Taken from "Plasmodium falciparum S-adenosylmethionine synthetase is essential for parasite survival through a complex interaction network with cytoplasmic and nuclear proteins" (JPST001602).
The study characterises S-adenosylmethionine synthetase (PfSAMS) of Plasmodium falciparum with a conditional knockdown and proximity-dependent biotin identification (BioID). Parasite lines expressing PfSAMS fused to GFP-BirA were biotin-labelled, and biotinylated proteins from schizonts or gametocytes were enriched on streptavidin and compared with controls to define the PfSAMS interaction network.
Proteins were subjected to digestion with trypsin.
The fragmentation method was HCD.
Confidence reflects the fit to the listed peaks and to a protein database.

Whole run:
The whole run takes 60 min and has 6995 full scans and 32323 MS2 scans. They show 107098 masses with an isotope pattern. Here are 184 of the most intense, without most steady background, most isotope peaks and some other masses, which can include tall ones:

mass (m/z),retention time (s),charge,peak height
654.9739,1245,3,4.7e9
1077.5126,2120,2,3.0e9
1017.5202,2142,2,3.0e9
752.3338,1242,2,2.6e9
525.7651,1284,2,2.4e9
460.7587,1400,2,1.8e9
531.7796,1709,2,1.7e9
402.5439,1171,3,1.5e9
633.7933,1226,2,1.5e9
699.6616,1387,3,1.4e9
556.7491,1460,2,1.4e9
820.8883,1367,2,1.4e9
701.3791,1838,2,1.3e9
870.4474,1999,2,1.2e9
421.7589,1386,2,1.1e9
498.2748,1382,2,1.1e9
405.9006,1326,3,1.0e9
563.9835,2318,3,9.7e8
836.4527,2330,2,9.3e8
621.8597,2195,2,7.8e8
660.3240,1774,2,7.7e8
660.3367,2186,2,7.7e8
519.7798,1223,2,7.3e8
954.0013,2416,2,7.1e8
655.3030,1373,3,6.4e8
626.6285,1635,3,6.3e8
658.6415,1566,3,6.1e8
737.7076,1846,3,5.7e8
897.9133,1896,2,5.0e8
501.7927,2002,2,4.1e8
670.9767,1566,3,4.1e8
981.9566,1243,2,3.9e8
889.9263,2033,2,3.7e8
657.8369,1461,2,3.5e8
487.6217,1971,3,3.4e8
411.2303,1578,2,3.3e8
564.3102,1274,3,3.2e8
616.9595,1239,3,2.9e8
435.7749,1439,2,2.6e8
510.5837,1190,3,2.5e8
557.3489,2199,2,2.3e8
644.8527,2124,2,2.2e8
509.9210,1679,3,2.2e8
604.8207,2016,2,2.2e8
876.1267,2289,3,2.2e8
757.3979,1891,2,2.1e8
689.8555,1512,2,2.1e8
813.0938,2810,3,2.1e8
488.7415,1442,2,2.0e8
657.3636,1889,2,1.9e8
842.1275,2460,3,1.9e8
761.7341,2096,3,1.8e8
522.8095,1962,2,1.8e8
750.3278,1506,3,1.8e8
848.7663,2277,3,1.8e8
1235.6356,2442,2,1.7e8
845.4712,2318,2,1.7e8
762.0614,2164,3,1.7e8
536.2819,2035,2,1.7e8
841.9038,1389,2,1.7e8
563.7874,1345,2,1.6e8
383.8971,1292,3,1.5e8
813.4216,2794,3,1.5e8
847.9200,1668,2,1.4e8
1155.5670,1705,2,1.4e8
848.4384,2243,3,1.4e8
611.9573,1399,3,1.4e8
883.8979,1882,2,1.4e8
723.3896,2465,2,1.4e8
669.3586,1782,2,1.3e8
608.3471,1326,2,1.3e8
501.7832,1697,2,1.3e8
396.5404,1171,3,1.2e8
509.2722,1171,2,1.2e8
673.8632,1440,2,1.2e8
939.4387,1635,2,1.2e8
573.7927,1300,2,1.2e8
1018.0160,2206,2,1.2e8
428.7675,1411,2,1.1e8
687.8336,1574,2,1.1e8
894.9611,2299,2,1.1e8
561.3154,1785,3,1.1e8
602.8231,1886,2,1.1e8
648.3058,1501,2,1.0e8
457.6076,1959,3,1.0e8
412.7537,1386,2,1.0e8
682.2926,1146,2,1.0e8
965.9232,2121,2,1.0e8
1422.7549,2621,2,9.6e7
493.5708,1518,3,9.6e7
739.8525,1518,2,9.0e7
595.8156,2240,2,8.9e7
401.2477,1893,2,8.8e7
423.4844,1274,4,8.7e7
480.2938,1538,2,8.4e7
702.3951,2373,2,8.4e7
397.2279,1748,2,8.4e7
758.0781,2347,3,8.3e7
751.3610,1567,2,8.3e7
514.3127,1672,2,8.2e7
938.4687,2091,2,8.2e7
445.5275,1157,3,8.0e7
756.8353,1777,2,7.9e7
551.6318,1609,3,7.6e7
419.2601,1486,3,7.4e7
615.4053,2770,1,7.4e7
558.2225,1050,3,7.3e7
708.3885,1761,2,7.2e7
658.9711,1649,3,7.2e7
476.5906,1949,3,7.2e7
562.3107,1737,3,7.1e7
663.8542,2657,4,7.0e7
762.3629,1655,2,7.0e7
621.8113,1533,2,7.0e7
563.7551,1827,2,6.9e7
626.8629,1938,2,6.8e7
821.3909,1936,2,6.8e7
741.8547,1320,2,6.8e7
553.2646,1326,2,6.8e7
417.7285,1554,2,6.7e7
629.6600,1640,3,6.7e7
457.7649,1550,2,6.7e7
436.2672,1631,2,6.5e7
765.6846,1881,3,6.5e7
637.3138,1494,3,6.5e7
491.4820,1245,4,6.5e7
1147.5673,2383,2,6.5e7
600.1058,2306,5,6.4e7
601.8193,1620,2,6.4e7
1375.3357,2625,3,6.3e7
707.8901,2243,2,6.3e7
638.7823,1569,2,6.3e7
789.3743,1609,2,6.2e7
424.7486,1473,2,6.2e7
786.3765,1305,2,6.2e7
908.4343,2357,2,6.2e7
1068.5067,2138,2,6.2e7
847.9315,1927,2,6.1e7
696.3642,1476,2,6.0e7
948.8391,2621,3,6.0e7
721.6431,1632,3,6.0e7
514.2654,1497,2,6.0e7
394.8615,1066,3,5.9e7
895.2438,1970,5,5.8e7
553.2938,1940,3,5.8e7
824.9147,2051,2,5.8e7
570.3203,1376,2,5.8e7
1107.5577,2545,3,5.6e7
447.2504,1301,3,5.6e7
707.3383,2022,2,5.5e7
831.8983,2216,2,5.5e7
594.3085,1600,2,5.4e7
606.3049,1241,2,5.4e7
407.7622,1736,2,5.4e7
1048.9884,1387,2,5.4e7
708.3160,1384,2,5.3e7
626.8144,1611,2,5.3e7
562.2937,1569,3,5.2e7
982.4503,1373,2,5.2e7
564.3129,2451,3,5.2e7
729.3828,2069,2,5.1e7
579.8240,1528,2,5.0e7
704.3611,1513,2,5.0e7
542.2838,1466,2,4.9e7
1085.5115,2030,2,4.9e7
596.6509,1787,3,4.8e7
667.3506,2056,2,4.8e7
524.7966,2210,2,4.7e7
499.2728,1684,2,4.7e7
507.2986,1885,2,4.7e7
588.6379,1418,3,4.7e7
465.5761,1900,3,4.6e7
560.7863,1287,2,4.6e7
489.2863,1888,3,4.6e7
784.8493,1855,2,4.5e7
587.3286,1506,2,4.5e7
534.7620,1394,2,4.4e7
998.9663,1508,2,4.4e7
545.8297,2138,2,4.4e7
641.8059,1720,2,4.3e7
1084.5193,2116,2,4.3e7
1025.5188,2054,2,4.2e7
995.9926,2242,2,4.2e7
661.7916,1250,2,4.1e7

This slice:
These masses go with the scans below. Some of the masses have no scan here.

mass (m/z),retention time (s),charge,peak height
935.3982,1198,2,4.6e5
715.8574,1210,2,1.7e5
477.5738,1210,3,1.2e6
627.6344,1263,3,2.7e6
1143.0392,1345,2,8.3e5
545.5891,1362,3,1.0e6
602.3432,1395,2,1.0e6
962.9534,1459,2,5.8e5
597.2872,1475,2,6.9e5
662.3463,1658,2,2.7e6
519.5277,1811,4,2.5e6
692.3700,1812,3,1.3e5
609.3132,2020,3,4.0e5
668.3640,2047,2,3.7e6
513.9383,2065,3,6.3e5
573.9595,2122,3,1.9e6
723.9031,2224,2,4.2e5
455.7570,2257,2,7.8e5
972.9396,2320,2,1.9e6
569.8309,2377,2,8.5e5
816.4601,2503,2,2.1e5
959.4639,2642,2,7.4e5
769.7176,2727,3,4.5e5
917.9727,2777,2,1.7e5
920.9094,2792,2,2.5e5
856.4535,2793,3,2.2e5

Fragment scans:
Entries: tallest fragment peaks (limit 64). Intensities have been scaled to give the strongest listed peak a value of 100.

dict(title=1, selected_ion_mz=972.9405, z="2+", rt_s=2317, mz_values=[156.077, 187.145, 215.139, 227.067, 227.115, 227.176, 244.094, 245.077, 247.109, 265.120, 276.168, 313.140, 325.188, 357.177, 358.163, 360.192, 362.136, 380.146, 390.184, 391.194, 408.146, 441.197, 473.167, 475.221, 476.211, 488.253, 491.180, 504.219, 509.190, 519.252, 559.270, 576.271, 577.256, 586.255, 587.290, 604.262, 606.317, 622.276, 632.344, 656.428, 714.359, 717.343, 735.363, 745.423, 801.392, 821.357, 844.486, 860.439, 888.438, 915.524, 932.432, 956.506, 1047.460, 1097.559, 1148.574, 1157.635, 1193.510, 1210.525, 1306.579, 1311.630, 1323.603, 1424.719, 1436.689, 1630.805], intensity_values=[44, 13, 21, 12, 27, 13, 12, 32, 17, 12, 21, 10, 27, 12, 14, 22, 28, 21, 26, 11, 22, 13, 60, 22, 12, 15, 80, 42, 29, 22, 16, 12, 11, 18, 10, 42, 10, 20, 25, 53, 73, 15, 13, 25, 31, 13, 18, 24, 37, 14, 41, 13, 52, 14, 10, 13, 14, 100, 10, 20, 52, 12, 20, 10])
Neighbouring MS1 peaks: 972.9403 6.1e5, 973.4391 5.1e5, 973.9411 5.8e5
Best candidate: EDYTLLYDMSPINYAH
Match confidence: 0.99
Close rivals: nothing close
Fragment ions: 156.08 is y1, 187.15 is internal TL-CO, 215.14 is internal TL, 227.07 is b2-H2O, 227.12 is y2, 227.18 is internal LL, 245.08 is b2, 247.11 is internal YT-H2O, 265.12 is internal YT, 325.19 is internal PIN, 380.15 is a3, 408.15 is b3, 488.25 is internal PINY, 491.18 is b4-H2O, 504.22 is y4, 509.19 is b4, 604.26 is b5-H2O, 622.28 is b5, 714.36 is y6, 717.34 is b6-H2O, 735.36 is b6, 801.39 is y7, 932.43 is y8, 1047.46 is y9, 1210.53 is y10, 1306.58 is y11-NH3, 1323.60 is y11, 1436.69 is y12

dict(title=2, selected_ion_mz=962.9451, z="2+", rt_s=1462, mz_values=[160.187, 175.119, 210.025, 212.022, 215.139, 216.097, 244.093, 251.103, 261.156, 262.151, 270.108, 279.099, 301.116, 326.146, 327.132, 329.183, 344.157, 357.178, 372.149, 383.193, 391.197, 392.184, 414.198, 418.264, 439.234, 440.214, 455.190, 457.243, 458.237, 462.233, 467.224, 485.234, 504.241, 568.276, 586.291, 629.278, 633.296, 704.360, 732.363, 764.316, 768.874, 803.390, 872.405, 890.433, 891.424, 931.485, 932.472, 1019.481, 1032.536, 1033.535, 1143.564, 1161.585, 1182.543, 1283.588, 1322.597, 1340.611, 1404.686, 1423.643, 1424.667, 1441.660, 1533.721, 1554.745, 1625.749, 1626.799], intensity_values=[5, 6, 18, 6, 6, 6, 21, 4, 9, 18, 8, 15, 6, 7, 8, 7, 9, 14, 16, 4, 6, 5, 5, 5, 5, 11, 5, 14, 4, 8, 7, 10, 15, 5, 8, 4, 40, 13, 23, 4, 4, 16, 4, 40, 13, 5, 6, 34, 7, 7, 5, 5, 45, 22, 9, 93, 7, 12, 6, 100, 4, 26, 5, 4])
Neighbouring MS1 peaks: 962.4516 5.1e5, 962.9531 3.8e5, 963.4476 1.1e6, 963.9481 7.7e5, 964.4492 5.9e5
Best candidate: YDIENEQTN(deam)LSINENK
Match confidence: 0.55
Close rivals: YDIENEQ(deam)TNLSINENK [0.25]; something else [0.20]
These differ only in where the modification sits.
Fragment ions (first sequence): 251.10 is a2, 261.16 is y2, 279.10 is b2, 392.18 is b3, 504.24 is y4, 704.36 is y6, 764.32 is b6, 872.41 is y15-H2O^2, 932.47 is y8, 1033.54 is y9, 1143.56 is y10-H2O, 1161.59 is y10, 1404.69 is y12, 1533.72 is y13

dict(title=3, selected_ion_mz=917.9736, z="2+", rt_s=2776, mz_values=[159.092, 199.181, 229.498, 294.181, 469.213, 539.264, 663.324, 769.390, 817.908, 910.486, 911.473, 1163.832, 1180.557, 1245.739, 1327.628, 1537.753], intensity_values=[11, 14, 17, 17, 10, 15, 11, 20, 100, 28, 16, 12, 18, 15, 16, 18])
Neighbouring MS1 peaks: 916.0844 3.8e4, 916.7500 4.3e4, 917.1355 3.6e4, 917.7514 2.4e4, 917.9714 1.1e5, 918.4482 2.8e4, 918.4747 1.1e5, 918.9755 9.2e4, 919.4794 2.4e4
Best candidate: LSPPLFNNNIWNMFK
Match confidence: 0.90
Close rivals: nothing close
Fragment ions: 159.09 is imm(W), 294.18 is y2, 539.26 is y4, 769.39 is y12^2, 817.91 is y13^2, 1180.56 is y9, 1327.63 is y10, 1537.75 is y12

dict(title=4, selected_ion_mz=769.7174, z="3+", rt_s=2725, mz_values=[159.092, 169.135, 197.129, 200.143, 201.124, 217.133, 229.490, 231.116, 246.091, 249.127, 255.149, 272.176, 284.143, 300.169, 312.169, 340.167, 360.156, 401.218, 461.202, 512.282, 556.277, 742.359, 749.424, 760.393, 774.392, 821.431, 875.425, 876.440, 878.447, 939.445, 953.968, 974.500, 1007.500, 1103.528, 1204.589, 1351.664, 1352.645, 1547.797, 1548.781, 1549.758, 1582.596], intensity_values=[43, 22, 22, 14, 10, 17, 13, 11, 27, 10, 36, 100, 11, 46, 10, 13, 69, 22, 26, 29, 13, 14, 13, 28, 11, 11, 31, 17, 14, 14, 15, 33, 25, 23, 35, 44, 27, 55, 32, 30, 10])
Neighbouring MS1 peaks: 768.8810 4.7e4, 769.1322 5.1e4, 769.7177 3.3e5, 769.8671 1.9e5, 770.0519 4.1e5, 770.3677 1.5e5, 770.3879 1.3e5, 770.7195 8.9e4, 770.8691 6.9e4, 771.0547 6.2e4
Best candidate: WLTPFDPVFTEVDTFHLDK
Match confidence: 0.99
Close rivals: nothing close
Fragment ions: 159.09 is imm(W), 169.14 is internal PV-CO, 197.13 is internal PV, 272.18 is a2, 300.17 is b2, 360.16 is internal PFD, 401.22 is b3, 461.20 is internal TPFD, 512.28 is y4, 556.28 is internal PFDPV, 742.36 is b6-H2O, 760.39 is y6, 774.39 is y13^2, 875.43 is y7, 953.97 is y16^2, 974.50 is y8, 1103.53 is y9, 1204.59 is b10, 1351.66 is y11, 1547.80 is y13

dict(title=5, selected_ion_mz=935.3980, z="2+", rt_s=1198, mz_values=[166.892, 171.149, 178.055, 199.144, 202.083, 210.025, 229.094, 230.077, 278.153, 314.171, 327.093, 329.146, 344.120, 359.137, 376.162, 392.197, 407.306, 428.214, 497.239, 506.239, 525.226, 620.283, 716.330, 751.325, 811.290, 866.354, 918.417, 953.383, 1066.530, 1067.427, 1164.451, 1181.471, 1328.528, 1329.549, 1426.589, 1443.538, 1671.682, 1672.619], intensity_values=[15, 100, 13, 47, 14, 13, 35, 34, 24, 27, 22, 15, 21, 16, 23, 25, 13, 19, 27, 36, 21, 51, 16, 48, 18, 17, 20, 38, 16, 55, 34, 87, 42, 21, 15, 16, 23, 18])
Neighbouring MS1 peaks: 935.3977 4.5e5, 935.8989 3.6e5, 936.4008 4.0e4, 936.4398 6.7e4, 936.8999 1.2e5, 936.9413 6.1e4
Best candidate: VVDNNFNNSDMNNNMK
Match confidence: 0.99
Close rivals: nothing close
Fragment ions: 171.15 is a2, 199.14 is b2, 202.08 is internal NS, 229.09 is internal NN, 230.08 is internal DN, 278.15 is y2, 314.17 is b3, 329.15 is internal VDN, 344.12 is internal DNN, 376.16 is internal NNF, 392.20 is y3, 428.21 is b4, 506.24 is y4, 525.23 is b5-NH3, 620.28 is y5, 751.33 is y6, 866.35 is y7, 953.38 is y8, 1067.43 is y9, 1164.45 is y10-NH3, 1181.47 is y10, 1328.53 is y11

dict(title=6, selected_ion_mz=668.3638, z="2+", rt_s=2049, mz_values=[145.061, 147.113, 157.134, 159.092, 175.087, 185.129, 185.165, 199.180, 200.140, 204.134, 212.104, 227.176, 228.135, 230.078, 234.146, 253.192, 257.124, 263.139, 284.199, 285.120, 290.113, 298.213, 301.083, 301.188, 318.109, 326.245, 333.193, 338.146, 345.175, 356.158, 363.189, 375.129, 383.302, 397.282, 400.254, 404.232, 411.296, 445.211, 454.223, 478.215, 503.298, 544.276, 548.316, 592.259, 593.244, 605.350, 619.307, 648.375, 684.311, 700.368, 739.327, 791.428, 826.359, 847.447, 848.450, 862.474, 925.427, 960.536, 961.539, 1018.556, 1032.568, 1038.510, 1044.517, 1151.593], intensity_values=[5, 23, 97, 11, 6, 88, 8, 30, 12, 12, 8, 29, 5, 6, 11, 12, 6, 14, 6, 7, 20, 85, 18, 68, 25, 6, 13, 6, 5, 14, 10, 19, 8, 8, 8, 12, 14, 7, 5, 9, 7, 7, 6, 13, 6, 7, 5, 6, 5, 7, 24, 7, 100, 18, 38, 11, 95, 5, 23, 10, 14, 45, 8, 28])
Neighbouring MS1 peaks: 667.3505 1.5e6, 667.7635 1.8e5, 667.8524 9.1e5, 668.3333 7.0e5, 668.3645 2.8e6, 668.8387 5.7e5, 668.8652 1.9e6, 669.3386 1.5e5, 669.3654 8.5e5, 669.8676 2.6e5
Best candidate: AILLVSFNDESK
Match confidence: 0.99
Close rivals: nothing close
Fragment ions: 147.11 is y1, 157.13 is a2, 185.13 is b2, 199.18 is internal IL-CO, 227.18 is internal IL, 230.08 is internal ND, 234.15 is y2, 298.21 is b3, 326.25 is internal LLV, 345.18 is y3-H2O, 363.19 is y3, 383.30 is a4, 411.30 is b4, 478.22 is y4, 592.26 is y5, 739.33 is y6, 826.36 is y7, 925.43 is y8, 1038.51 is y9, 1151.59 is y10

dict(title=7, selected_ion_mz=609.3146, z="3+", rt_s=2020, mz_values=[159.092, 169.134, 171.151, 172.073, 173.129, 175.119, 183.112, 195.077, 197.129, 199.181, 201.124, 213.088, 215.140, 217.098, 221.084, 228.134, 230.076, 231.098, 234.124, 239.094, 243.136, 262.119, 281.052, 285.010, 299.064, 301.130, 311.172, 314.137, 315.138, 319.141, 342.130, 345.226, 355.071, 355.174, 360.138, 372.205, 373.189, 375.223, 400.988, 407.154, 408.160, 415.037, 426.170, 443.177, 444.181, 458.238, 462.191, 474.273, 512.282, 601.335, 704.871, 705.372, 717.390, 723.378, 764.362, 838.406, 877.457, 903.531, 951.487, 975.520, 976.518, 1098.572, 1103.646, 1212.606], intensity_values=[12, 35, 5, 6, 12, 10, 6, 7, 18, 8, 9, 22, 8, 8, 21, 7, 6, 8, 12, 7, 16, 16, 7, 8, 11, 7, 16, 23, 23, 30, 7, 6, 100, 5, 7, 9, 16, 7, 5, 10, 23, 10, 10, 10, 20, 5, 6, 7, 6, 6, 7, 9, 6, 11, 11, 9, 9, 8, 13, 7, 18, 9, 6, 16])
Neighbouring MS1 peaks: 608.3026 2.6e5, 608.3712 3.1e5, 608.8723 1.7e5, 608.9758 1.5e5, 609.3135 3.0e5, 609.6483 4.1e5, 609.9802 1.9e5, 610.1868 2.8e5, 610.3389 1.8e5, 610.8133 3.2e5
Best candidate: FNGVPVNFLDNPHIDK
Match confidence: 0.99
Close rivals: nothing close
Fragment ions: 234.12 is a2, 262.12 is b2, 301.13 is b3-H2O, 319.14 is b3, 375.22 is y3, 512.28 is y4, 704.87 is y12^2, 705.37 is y6-H2O, 723.38 is y6, 838.41 is y7, 951.49 is y8, 1098.57 is y9, 1212.61 is y10

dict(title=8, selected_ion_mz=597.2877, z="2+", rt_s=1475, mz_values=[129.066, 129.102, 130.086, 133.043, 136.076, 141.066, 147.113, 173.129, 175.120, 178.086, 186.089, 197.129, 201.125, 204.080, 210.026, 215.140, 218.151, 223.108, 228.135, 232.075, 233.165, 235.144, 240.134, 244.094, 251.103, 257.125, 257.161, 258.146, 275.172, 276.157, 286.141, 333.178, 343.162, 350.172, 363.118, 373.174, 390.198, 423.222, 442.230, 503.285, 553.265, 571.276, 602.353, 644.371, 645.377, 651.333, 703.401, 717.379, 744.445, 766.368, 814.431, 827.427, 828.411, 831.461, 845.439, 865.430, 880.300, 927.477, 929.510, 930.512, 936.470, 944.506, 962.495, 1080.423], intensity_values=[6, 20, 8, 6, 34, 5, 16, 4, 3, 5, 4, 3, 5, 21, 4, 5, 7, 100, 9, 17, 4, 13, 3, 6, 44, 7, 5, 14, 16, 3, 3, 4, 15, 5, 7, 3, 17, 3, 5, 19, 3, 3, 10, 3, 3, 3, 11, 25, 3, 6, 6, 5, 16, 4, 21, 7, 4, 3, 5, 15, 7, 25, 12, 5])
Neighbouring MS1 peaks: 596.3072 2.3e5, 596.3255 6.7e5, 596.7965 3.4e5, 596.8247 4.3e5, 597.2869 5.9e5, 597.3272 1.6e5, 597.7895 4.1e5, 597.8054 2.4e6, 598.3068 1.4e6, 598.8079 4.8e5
Best candidate: C(cam)AMQSLGLDAK
Match confidence: 0.98
Close rivals: nothing close
Fragment ions: 129.10 is y1-H2O, 130.09 is y1-NH3, 133.04 is a1, 147.11 is y1, 201.13 is y2-NH3, 204.08 is a2, 218.15 is y2, 232.08 is b2, 240.13 is internal SLG-H2O, 258.15 is internal SLG, 286.14 is internal GLD, 333.18 is y3, 363.12 is b3, 503.29 is y5, 703.40 is y7, 814.43 is y8-NH3, 831.46 is y8, 962.50 is y9

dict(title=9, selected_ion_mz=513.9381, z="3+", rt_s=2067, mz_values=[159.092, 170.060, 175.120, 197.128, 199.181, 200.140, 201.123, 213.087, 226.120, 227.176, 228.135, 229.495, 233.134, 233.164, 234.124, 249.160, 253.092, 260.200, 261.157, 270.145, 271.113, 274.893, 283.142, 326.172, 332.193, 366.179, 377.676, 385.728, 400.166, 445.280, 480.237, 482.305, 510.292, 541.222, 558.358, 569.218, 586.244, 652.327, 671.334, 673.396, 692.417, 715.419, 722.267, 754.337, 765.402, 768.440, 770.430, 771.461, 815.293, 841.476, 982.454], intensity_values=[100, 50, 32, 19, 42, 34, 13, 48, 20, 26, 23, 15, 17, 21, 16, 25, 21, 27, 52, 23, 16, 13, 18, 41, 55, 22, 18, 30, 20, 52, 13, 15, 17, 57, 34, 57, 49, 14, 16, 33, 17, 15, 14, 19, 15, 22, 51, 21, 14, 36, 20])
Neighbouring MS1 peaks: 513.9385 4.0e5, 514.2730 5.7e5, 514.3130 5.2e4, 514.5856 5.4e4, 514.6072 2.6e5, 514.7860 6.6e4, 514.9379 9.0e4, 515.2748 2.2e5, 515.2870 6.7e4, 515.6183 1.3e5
Best candidate: WFDHIAPDILANK
Match confidence: 0.99
Close rivals: nothing close
Fragment ions: 159.09 is imm(W), 261.16 is y2, 326.17 is internal PDI, 332.19 is y3, 366.18 is internal DHI, 385.73 is y7^2, 400.17 is internal FDH, 445.28 is y4, 510.29 is internal PDILA, 558.36 is y5, 586.24 is b4, 673.40 is y6, 770.43 is y7, 841.48 is y8, 982.45 is b8

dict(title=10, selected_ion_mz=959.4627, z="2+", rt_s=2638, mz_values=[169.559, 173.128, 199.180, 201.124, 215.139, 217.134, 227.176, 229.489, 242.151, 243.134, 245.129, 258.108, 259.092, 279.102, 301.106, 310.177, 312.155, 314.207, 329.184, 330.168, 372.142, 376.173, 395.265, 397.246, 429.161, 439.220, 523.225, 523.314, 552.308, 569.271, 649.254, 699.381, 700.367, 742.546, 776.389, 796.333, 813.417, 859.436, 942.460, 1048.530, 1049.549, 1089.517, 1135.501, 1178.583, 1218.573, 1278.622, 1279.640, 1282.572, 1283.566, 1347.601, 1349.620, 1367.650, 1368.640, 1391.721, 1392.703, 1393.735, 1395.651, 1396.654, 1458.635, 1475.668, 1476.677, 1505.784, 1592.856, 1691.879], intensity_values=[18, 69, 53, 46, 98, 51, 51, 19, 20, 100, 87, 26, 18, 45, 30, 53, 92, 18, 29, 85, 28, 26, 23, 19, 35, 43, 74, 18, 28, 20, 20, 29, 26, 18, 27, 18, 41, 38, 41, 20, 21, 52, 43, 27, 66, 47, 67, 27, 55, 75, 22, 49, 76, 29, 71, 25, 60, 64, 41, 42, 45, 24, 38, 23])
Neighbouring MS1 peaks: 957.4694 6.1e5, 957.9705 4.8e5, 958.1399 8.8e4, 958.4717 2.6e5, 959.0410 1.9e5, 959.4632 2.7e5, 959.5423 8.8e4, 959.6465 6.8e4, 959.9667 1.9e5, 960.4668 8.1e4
Best candidate: LESLQEEFENFLEYK
Match confidence: 0.99
Close rivals: nothing close
Fragment ions: 215.14 is a2, 243.13 is b2, 310.18 is y2, 312.16 is b3-H2O, 329.18 is internal SLQ, 330.17 is b3, 439.22 is y3, 552.31 is y4, 699.38 is y5, 813.42 is y6, 942.46 is y7, 1089.52 is y8, 1218.57 is y9, 1347.60 is y10, 1458.64 is y11-NH3, 1475.67 is y11, 1476.68 is y11 isotope

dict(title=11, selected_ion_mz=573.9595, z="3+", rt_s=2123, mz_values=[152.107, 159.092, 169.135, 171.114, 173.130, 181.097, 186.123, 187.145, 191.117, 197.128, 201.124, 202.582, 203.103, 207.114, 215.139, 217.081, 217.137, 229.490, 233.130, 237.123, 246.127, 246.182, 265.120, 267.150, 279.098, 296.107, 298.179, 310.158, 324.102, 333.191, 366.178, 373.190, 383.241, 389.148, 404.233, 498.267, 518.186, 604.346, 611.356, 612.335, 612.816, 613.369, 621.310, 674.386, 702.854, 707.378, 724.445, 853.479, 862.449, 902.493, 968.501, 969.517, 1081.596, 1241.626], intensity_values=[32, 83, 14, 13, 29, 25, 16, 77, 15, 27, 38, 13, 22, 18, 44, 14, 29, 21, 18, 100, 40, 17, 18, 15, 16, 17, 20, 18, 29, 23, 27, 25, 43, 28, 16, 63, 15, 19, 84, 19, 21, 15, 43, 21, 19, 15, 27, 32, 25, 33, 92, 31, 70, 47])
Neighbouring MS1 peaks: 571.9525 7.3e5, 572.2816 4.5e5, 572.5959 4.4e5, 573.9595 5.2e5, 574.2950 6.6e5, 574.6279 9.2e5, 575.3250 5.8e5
Best candidate: LTTYC(cam)LDEIIDHVK
Match confidence: 0.99
Close rivals: nothing close
Fragment ions: 187.15 is a2, 197.13 is b2-H2O, 203.10 is internal TT, 215.14 is b2, 237.12 is internal TY-CO, 246.18 is y2, 265.12 is internal TY, 296.11 is internal YC(cam)-CO, 298.18 is b3-H2O, 324.10 is internal YC(cam), 366.18 is internal IDH, 383.24 is y3, 389.15 is internal C(cam)LD, 498.27 is y4, 611.36 is y5, 621.31 is y10^2, 702.85 is y11^2, 724.45 is y6, 853.48 is y7, 968.50 is y8, 1081.60 is y9, 1241.63 is y10

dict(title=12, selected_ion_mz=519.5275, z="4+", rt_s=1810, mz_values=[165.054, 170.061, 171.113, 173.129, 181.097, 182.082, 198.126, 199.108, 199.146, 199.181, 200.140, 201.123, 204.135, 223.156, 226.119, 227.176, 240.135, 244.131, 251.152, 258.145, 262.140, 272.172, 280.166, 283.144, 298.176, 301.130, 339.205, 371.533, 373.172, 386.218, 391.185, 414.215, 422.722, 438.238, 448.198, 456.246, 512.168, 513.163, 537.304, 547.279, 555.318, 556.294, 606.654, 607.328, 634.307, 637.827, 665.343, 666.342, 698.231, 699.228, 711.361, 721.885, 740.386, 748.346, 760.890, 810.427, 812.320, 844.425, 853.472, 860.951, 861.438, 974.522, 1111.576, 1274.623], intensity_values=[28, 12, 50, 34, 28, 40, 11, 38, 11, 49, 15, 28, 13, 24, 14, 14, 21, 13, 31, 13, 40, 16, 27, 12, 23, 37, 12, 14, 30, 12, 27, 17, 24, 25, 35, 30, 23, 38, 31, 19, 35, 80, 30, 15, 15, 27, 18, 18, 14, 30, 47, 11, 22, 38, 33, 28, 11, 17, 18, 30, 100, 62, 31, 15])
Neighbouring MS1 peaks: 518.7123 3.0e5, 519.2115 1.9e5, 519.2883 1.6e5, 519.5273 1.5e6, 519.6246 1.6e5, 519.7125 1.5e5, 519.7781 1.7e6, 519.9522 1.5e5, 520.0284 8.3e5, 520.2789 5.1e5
Best candidate: (ac)-SKPTVVFYHIINDKEDK
Match confidence: 0.90
Close rivals: SK(ac)PTVVFYHIINDKEDK [0.10]
These differ only in where the modification sits.
Fragment ions (first sequence): 171.11 is internal PT-CO, 173.13 is internal TV-CO, 181.10 is internal PT-H2O, 199.11 is internal PT, 199.15 is internal VV, 199.18 is internal II-CO, 201.12 is internal TV, 223.16 is internal HI-CO, 227.18 is internal II, 240.14 is b2-H2O, 244.13 is y2-H2O, 251.15 is internal HI, 258.15 is b2, 262.14 is y2, 280.17 is internal PTV-H2O, 298.18 is internal PTV, 301.13 is internal YH, 373.17 is y3-H2O, 391.19 is y3, 414.22 is internal YHI, 438.24 is b4-H2O, 448.20 is internal FYH, 456.25 is b4, 537.30 is b5-H2O, 547.28 is y9-H2O^2, 555.32 is b5, 556.29 is y9^2, 606.65 is y15^3, 634.31 is y5, 637.83 is y10^2, 711.36 is y11^2, 748.35 is y6, 760.89 is y12^2, 810.43 is y13^2, 860.95 is y14^2, 861.44 is y7, 974.52 is y8, 1111.58 is y9, 1274.62 is y10

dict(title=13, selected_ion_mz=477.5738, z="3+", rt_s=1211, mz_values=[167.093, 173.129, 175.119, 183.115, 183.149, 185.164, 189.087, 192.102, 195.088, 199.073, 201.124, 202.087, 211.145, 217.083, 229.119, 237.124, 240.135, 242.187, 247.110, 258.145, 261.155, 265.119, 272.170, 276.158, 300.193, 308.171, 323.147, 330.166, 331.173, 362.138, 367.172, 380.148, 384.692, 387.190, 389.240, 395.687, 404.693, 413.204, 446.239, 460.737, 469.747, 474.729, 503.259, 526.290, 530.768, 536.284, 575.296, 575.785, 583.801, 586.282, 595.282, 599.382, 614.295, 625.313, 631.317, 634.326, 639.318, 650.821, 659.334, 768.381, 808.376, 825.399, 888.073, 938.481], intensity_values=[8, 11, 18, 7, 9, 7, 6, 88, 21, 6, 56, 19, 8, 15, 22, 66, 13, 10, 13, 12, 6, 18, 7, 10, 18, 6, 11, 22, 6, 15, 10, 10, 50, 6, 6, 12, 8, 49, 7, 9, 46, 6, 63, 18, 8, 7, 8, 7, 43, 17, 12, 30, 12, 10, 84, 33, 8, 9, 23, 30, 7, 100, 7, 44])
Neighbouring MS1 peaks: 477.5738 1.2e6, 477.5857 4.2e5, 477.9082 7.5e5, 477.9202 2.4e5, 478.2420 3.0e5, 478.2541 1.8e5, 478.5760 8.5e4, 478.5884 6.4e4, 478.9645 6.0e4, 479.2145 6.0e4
Best candidate: YTDILGHQGSSPR
Match confidence: 0.99
Close rivals: nothing close
Fragment ions: 167.09 is internal GH-CO, 175.12 is y1, 189.09 is internal TD-CO, 195.09 is internal GH, 199.07 is internal TD-H2O, 201.12 is internal DI-CO, 217.08 is internal TD, 229.12 is internal DI, 237.12 is a2, 247.11 is b2-H2O, 265.12 is b2, 272.17 is y2, 308.17 is internal LGH, 323.15 is internal GHQ, 330.17 is internal TDI, 362.14 is b3-H2O, 380.15 is b3, 384.69 is y7^2, 404.69 is y8-NH3^2, 413.20 is y8^2, 446.24 is y4, 460.74 is y9-H2O^2, 469.75 is y9^2, 503.26 is y5, 526.29 is y10^2, 575.30 is y11-NH3^2, 583.80 is y11^2, 614.30 is y6-NH3, 625.31 is y12-H2O^2, 631.32 is y6, 634.33 is y12^2, 768.38 is y7, 808.38 is y8-NH3, 825.40 is y8, 938.48 is y9

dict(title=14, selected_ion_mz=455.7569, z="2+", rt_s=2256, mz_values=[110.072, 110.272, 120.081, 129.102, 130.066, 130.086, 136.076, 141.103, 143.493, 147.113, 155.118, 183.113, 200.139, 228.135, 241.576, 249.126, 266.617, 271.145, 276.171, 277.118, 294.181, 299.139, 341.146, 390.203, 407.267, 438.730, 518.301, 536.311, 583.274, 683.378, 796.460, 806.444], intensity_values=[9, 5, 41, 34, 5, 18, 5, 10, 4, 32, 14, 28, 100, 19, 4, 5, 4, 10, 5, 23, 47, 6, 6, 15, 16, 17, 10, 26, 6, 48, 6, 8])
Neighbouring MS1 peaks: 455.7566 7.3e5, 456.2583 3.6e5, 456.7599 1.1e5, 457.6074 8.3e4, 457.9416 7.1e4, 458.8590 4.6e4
Best candidate: NLFEIFK
Match confidence: 0.99
Close rivals: nothing close
Fragment ions: 120.08 is imm(F), 129.10 is y1-H2O, 130.09 is y1-NH3, 147.11 is y1, 200.14 is a2, 228.14 is b2, 249.13 is internal FE-CO, 276.17 is y2-H2O, 277.12 is internal FE, 294.18 is y2, 390.20 is internal LFE, 407.27 is y3, 518.30 is y4-H2O, 536.31 is y4, 683.38 is y5, 796.46 is y6

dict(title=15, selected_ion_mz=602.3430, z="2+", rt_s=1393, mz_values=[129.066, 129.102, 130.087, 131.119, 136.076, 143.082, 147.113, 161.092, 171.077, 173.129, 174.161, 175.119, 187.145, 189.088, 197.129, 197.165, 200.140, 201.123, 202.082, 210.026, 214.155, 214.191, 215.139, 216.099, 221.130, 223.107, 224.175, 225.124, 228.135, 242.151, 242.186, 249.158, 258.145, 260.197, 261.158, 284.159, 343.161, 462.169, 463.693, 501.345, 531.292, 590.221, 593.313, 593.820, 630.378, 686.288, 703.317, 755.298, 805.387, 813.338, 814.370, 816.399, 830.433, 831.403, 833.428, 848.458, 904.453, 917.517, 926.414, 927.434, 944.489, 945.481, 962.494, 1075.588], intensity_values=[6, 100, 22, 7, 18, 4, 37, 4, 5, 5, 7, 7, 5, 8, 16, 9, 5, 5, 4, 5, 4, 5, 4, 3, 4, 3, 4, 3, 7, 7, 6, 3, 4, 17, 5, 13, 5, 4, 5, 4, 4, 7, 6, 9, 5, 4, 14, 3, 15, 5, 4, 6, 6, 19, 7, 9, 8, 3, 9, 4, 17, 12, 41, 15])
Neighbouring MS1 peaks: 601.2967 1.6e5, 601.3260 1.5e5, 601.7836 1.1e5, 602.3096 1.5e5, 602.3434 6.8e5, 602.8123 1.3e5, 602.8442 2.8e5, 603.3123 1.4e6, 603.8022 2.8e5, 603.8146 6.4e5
Best candidate: KINSMEQIIK
Match confidence: 0.99
Close rivals: nothing close
Fragment ions: 129.10 is y1-H2O, 130.09 is y1-NH3, 147.11 is y1, 214.19 is a2, 224.18 is b2-H2O, 242.19 is b2, 260.20 is y2, 462.17 is internal NSME, 501.35 is y4, 593.82 is precursor-NH3^2, 630.38 is y5, 814.37 is b7-NH3, 830.43 is y7-H2O, 831.40 is b7, 848.46 is y7, 944.49 is b8, 945.48 is y8-NH3, 962.49 is y8, 1075.59 is y9

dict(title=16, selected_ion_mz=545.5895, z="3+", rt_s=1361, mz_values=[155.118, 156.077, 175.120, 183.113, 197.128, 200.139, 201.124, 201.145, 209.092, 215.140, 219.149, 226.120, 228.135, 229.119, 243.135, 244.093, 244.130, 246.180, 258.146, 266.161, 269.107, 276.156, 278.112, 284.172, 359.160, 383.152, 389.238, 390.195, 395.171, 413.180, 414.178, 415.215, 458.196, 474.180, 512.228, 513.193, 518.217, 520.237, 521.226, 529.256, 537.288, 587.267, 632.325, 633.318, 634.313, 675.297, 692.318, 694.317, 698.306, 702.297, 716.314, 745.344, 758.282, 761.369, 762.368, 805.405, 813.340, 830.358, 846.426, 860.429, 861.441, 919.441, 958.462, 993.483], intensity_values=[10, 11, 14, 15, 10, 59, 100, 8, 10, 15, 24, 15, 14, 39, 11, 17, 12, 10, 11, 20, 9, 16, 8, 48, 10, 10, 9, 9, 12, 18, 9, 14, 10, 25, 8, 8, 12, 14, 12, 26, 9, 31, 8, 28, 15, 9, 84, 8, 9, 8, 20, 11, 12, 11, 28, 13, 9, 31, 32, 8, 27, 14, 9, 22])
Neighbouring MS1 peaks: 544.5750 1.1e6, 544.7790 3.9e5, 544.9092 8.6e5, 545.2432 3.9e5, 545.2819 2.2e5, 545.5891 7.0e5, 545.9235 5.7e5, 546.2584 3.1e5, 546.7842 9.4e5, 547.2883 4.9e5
Best candidate: DKDDIENIYNMHK
Match confidence: 0.99
Close rivals: nothing close
Fragment ions: 226.12 is b2-H2O, 244.13 is b2, 266.16 is y2-H2O, 284.17 is y2, 359.16 is b3, 383.15 is internal NMH, 415.22 is y3, 474.18 is b4, 512.23 is y4-NH3, 529.26 is y4, 587.27 is b5, 675.30 is y5-NH3, 692.32 is y5, 698.31 is b6-H2O, 716.31 is b6, 805.41 is y6, 813.34 is b7-NH3, 830.36 is b7, 919.44 is y7

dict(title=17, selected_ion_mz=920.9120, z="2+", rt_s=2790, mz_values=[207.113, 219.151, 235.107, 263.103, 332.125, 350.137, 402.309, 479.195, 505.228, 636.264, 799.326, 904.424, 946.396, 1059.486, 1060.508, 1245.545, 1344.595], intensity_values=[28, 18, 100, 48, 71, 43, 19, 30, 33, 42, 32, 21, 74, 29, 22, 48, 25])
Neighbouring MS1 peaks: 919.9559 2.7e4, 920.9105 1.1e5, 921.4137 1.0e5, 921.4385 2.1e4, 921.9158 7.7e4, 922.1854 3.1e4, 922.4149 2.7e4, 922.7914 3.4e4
Best candidate: DFSFVDAIFYMNDEK
Match confidence: 0.99
Close rivals: nothing close
Fragment ions: 235.11 is a2, 263.10 is b2, 332.13 is b3-H2O, 350.14 is b3, 479.20 is b4-H2O, 505.23 is y4, 636.26 is y5, 799.33 is y6, 946.40 is y7, 1059.49 is y8, 1245.55 is y10, 1344.60 is y11

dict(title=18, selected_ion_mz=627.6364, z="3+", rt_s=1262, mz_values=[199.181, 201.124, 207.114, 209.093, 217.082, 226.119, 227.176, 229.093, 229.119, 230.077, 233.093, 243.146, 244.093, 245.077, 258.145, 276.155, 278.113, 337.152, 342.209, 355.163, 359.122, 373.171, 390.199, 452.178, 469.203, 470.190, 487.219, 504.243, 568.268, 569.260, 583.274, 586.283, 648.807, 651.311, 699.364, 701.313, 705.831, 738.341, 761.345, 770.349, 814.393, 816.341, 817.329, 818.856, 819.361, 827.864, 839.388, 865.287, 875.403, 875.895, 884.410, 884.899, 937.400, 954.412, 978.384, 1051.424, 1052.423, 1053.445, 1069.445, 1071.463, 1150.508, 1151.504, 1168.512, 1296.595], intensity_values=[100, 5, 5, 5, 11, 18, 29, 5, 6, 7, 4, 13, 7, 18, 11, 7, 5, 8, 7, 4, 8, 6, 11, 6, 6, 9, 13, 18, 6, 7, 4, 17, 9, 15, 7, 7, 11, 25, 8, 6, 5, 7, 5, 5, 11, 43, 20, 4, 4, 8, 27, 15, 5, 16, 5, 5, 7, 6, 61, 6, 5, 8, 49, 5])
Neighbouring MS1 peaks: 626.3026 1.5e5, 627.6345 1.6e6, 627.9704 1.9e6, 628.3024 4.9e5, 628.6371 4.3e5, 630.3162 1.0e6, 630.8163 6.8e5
Best candidate: ILDENKVDDTSFNNEK
Match confidence: 0.99
Close rivals: nothing close
Fragment ions: 199.18 is a2, 201.12 is internal LD-CO, 217.08 is internal DT, 227.18 is b2, 229.09 is internal NN, 229.12 is internal LD, 243.15 is internal NK, 244.09 is internal EN, 245.08 is internal DE, 258.15 is y2-H2O, 276.16 is y2, 359.12 is internal DEN, 373.17 is y3-NH3, 390.20 is y3, 469.20 is y8-NH3^2, 487.22 is y4-NH3, 504.24 is y4, 568.27 is b5-NH3, 648.81 is y11^2, 651.31 is y5, 705.83 is y12^2, 738.34 is y6, 761.35 is y13-H2O^2, 770.35 is y13^2, 818.86 is y14-H2O^2, 827.86 is y14^2, 839.39 is y7, 875.40 is y15-H2O^2, 875.90 is y15-NH3^2, 884.41 is y15^2, 937.40 is y8-NH3, 954.41 is y8, 1051.42 is y9-H2O, 1052.42 is y9-NH3, 1069.45 is y9, 1150.51 is y10-H2O, 1168.51 is y10, 1296.60 is y11

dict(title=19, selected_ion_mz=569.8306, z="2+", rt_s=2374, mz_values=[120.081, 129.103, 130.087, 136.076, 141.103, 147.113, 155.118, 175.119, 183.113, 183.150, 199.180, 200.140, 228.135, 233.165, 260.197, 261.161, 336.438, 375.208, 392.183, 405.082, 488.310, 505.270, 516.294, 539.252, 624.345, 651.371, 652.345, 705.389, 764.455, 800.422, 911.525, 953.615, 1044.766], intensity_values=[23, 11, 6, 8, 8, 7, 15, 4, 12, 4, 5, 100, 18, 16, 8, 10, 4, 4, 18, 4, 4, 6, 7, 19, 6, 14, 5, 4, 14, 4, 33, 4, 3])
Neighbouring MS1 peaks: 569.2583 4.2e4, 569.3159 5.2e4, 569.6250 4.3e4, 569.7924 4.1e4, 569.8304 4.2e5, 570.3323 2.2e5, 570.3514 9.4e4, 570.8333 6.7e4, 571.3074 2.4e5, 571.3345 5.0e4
Best candidate: NIFIYDIIK
Match confidence: 0.99
Close rivals: nothing close
Fragment ions: 120.08 is imm(F), 129.10 is y1-H2O, 130.09 is y1-NH3, 136.08 is imm(Y), 147.11 is y1, 200.14 is a2, 228.14 is b2, 233.17 is internal IF-CO, 260.20 is y2, 261.16 is internal IF, 375.21 is b3, 392.18 is internal IYD, 488.31 is y4, 505.27 is internal IYDI, 539.25 is internal FIYD, 651.37 is y5, 764.46 is y6, 911.53 is y7

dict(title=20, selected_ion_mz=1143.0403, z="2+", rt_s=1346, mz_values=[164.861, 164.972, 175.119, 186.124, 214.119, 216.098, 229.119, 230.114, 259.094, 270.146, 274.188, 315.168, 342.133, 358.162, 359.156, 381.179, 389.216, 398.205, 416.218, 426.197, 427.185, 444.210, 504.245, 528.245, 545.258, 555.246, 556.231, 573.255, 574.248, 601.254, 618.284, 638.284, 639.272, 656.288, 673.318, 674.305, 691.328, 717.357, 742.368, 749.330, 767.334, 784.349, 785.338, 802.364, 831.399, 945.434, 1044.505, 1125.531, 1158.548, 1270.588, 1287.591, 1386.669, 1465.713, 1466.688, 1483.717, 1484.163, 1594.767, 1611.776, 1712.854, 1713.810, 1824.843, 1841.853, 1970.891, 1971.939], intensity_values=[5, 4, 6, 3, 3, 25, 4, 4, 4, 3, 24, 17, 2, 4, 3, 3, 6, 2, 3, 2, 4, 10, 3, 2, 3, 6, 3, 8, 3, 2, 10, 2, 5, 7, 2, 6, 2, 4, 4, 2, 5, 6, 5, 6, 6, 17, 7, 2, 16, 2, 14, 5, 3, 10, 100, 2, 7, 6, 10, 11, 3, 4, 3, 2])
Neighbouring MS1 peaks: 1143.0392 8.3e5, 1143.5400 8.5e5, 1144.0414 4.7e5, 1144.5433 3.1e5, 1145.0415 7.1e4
Best candidate: TNVEETQPVENVNNVNDDVR
Match confidence: 0.99
Close rivals: nothing close
Fragment ions: 175.12 is y1, 186.12 is internal NV-CO, 214.12 is internal NV, 216.10 is b2, 229.12 is internal VE, 230.11 is internal TQ, 259.09 is internal EE, 274.19 is y2, 315.17 is b3, 358.16 is internal VEE, 359.16 is internal ETQ, 389.22 is y3, 416.22 is a4, 426.20 is b4-H2O, 427.19 is b4-NH3, 444.21 is b4, 504.25 is y4, 545.26 is a5, 555.25 is b5-H2O, 556.23 is b5-NH3, 573.26 is b5, 601.25 is y5-NH3, 618.28 is y5, 656.29 is b6-H2O, 674.31 is b6, 717.36 is y6, 742.37 is y13^2, 784.35 is b7-H2O, 785.34 is b7-NH3, 802.36 is b7, 831.40 is y7, 945.43 is y8, 1044.51 is y9, 1158.55 is y10, 1270.59 is y11-NH3, 1287.59 is y11, 1386.67 is y12, 1465.71 is y13-H2O, 1466.69 is y13-NH3, 1483.72 is y13, 1594.77 is y14-NH3, 1611.78 is y14, 1824.84 is y16-NH3, 1841.85 is y16, 1970.89 is y17

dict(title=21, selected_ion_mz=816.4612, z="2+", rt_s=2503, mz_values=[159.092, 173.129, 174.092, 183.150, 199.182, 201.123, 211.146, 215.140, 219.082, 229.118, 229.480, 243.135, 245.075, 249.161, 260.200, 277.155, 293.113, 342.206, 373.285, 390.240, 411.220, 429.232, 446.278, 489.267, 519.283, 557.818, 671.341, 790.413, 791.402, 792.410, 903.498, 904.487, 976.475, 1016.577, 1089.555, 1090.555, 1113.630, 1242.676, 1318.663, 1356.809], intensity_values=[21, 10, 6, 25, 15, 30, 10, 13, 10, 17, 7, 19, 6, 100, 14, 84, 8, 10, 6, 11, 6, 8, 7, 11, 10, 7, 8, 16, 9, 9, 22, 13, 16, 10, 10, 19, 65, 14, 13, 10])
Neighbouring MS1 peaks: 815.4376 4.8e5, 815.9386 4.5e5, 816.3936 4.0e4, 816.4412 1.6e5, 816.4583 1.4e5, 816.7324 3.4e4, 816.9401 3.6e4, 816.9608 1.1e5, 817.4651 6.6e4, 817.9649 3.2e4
Best candidate: YIIEPIIENTWLK
Match confidence: 0.99
Close rivals: nothing close
Fragment ions: 159.09 is imm(W), 183.15 is internal PI-CO, 211.15 is internal PI, 215.14 is internal IE-CO, 243.14 is internal IE, 249.16 is a2, 260.20 is y2, 277.16 is b2, 390.24 is b3, 446.28 is y3, 519.28 is b4, 790.41 is y6, 903.50 is y7, 1016.58 is y8, 1113.63 is y9, 1242.68 is y10

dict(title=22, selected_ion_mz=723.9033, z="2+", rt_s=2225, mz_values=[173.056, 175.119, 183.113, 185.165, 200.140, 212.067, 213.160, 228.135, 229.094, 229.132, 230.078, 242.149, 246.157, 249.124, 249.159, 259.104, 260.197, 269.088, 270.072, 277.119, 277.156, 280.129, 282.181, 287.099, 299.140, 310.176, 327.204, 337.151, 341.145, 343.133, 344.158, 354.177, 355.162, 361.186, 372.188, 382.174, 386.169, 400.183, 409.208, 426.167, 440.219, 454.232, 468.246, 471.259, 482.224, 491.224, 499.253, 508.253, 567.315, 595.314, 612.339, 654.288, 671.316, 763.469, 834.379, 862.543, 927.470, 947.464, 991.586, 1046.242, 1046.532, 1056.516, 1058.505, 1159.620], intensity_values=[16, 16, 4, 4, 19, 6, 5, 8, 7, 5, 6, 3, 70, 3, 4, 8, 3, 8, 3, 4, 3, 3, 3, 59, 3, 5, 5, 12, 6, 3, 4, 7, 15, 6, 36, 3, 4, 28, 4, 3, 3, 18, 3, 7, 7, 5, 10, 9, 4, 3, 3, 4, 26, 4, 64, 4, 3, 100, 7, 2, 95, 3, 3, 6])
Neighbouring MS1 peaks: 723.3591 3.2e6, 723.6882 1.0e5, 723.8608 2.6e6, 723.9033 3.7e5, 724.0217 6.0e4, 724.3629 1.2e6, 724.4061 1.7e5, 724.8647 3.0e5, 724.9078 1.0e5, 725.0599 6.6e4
Best candidate: NNNLEVLNIIYK
Match confidence: 0.90
Close rivals: nothing close
Fragment ions: 212.07 is b2-NH3, 229.09 is b2, 310.18 is y2, 343.13 is b3, 763.47 is y6, 862.54 is y7, 991.59 is y8

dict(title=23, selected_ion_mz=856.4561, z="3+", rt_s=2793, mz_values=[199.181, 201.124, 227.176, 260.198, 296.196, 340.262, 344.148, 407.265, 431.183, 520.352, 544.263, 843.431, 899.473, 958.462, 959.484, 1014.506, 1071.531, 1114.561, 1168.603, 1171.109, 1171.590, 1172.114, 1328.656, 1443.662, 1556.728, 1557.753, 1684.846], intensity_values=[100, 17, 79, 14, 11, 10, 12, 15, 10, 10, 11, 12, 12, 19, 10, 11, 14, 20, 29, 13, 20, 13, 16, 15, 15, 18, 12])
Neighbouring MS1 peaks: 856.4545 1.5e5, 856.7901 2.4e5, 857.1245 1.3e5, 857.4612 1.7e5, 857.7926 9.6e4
Best candidate: ILLSLDDIKLDC(cam)PLC(cam)YDIFLK
Match confidence: 0.99
Close rivals: nothing close
Fragment ions: 199.18 is a2, 201.12 is internal LS, 227.18 is b2, 260.20 is y2, 340.26 is b3, 344.15 is internal LDD, 407.27 is y3, 520.35 is y4, 899.47 is y14^2, 958.46 is y7, 1014.51 is y16^2, 1114.56 is y18^2, 1168.60 is y9, 1171.11 is y19^2, 1328.66 is y10, 1443.66 is y11, 1556.73 is y12, 1684.85 is y13

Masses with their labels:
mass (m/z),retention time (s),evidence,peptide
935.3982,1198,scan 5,VVDNNFNNSDMNNNMK
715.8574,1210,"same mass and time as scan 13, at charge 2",YTDILGHQGSSPR
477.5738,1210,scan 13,YTDILGHQGSSPR
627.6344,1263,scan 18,ILDENKVDDTSFNNEK
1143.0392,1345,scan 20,TNVEETQPVENVNNVNDDVR
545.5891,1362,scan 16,DKDDIENIYNMHK
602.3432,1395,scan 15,KINSMEQIIK
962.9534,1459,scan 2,YDIENEQTN(deam)LSINENK (site uncertain)
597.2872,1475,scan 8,C(cam)AMQSLGLDAK
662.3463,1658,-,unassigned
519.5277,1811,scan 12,(ac)-SKPTVVFYHIINDKEDK (site uncertain)
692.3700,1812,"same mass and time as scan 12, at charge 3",(ac)-SKPTVVFYHIINDKEDK (site uncertain)
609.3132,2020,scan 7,FNGVPVNFLDNPHIDK
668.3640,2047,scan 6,AILLVSFNDESK
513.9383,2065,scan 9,WFDHIAPDILANK
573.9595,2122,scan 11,LTTYC(cam)LDEIIDHVK
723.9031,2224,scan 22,NNNLEVLNIIYK
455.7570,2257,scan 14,NLFEIFK
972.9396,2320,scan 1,EDYTLLYDMSPINYAH
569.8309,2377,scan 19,NIFIYDIIK
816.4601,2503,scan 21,YIIEPIIENTWLK
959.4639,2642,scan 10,LESLQEEFENFLEYK
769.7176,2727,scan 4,WLTPFDPVFTEVDTFHLDK
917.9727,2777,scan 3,LSPPLFNNNIWNMFK
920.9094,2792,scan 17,DFSFVDAIFYMNDEK
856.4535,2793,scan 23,ILLSLDDIKLDC(cam)PLC(cam)YDIFLK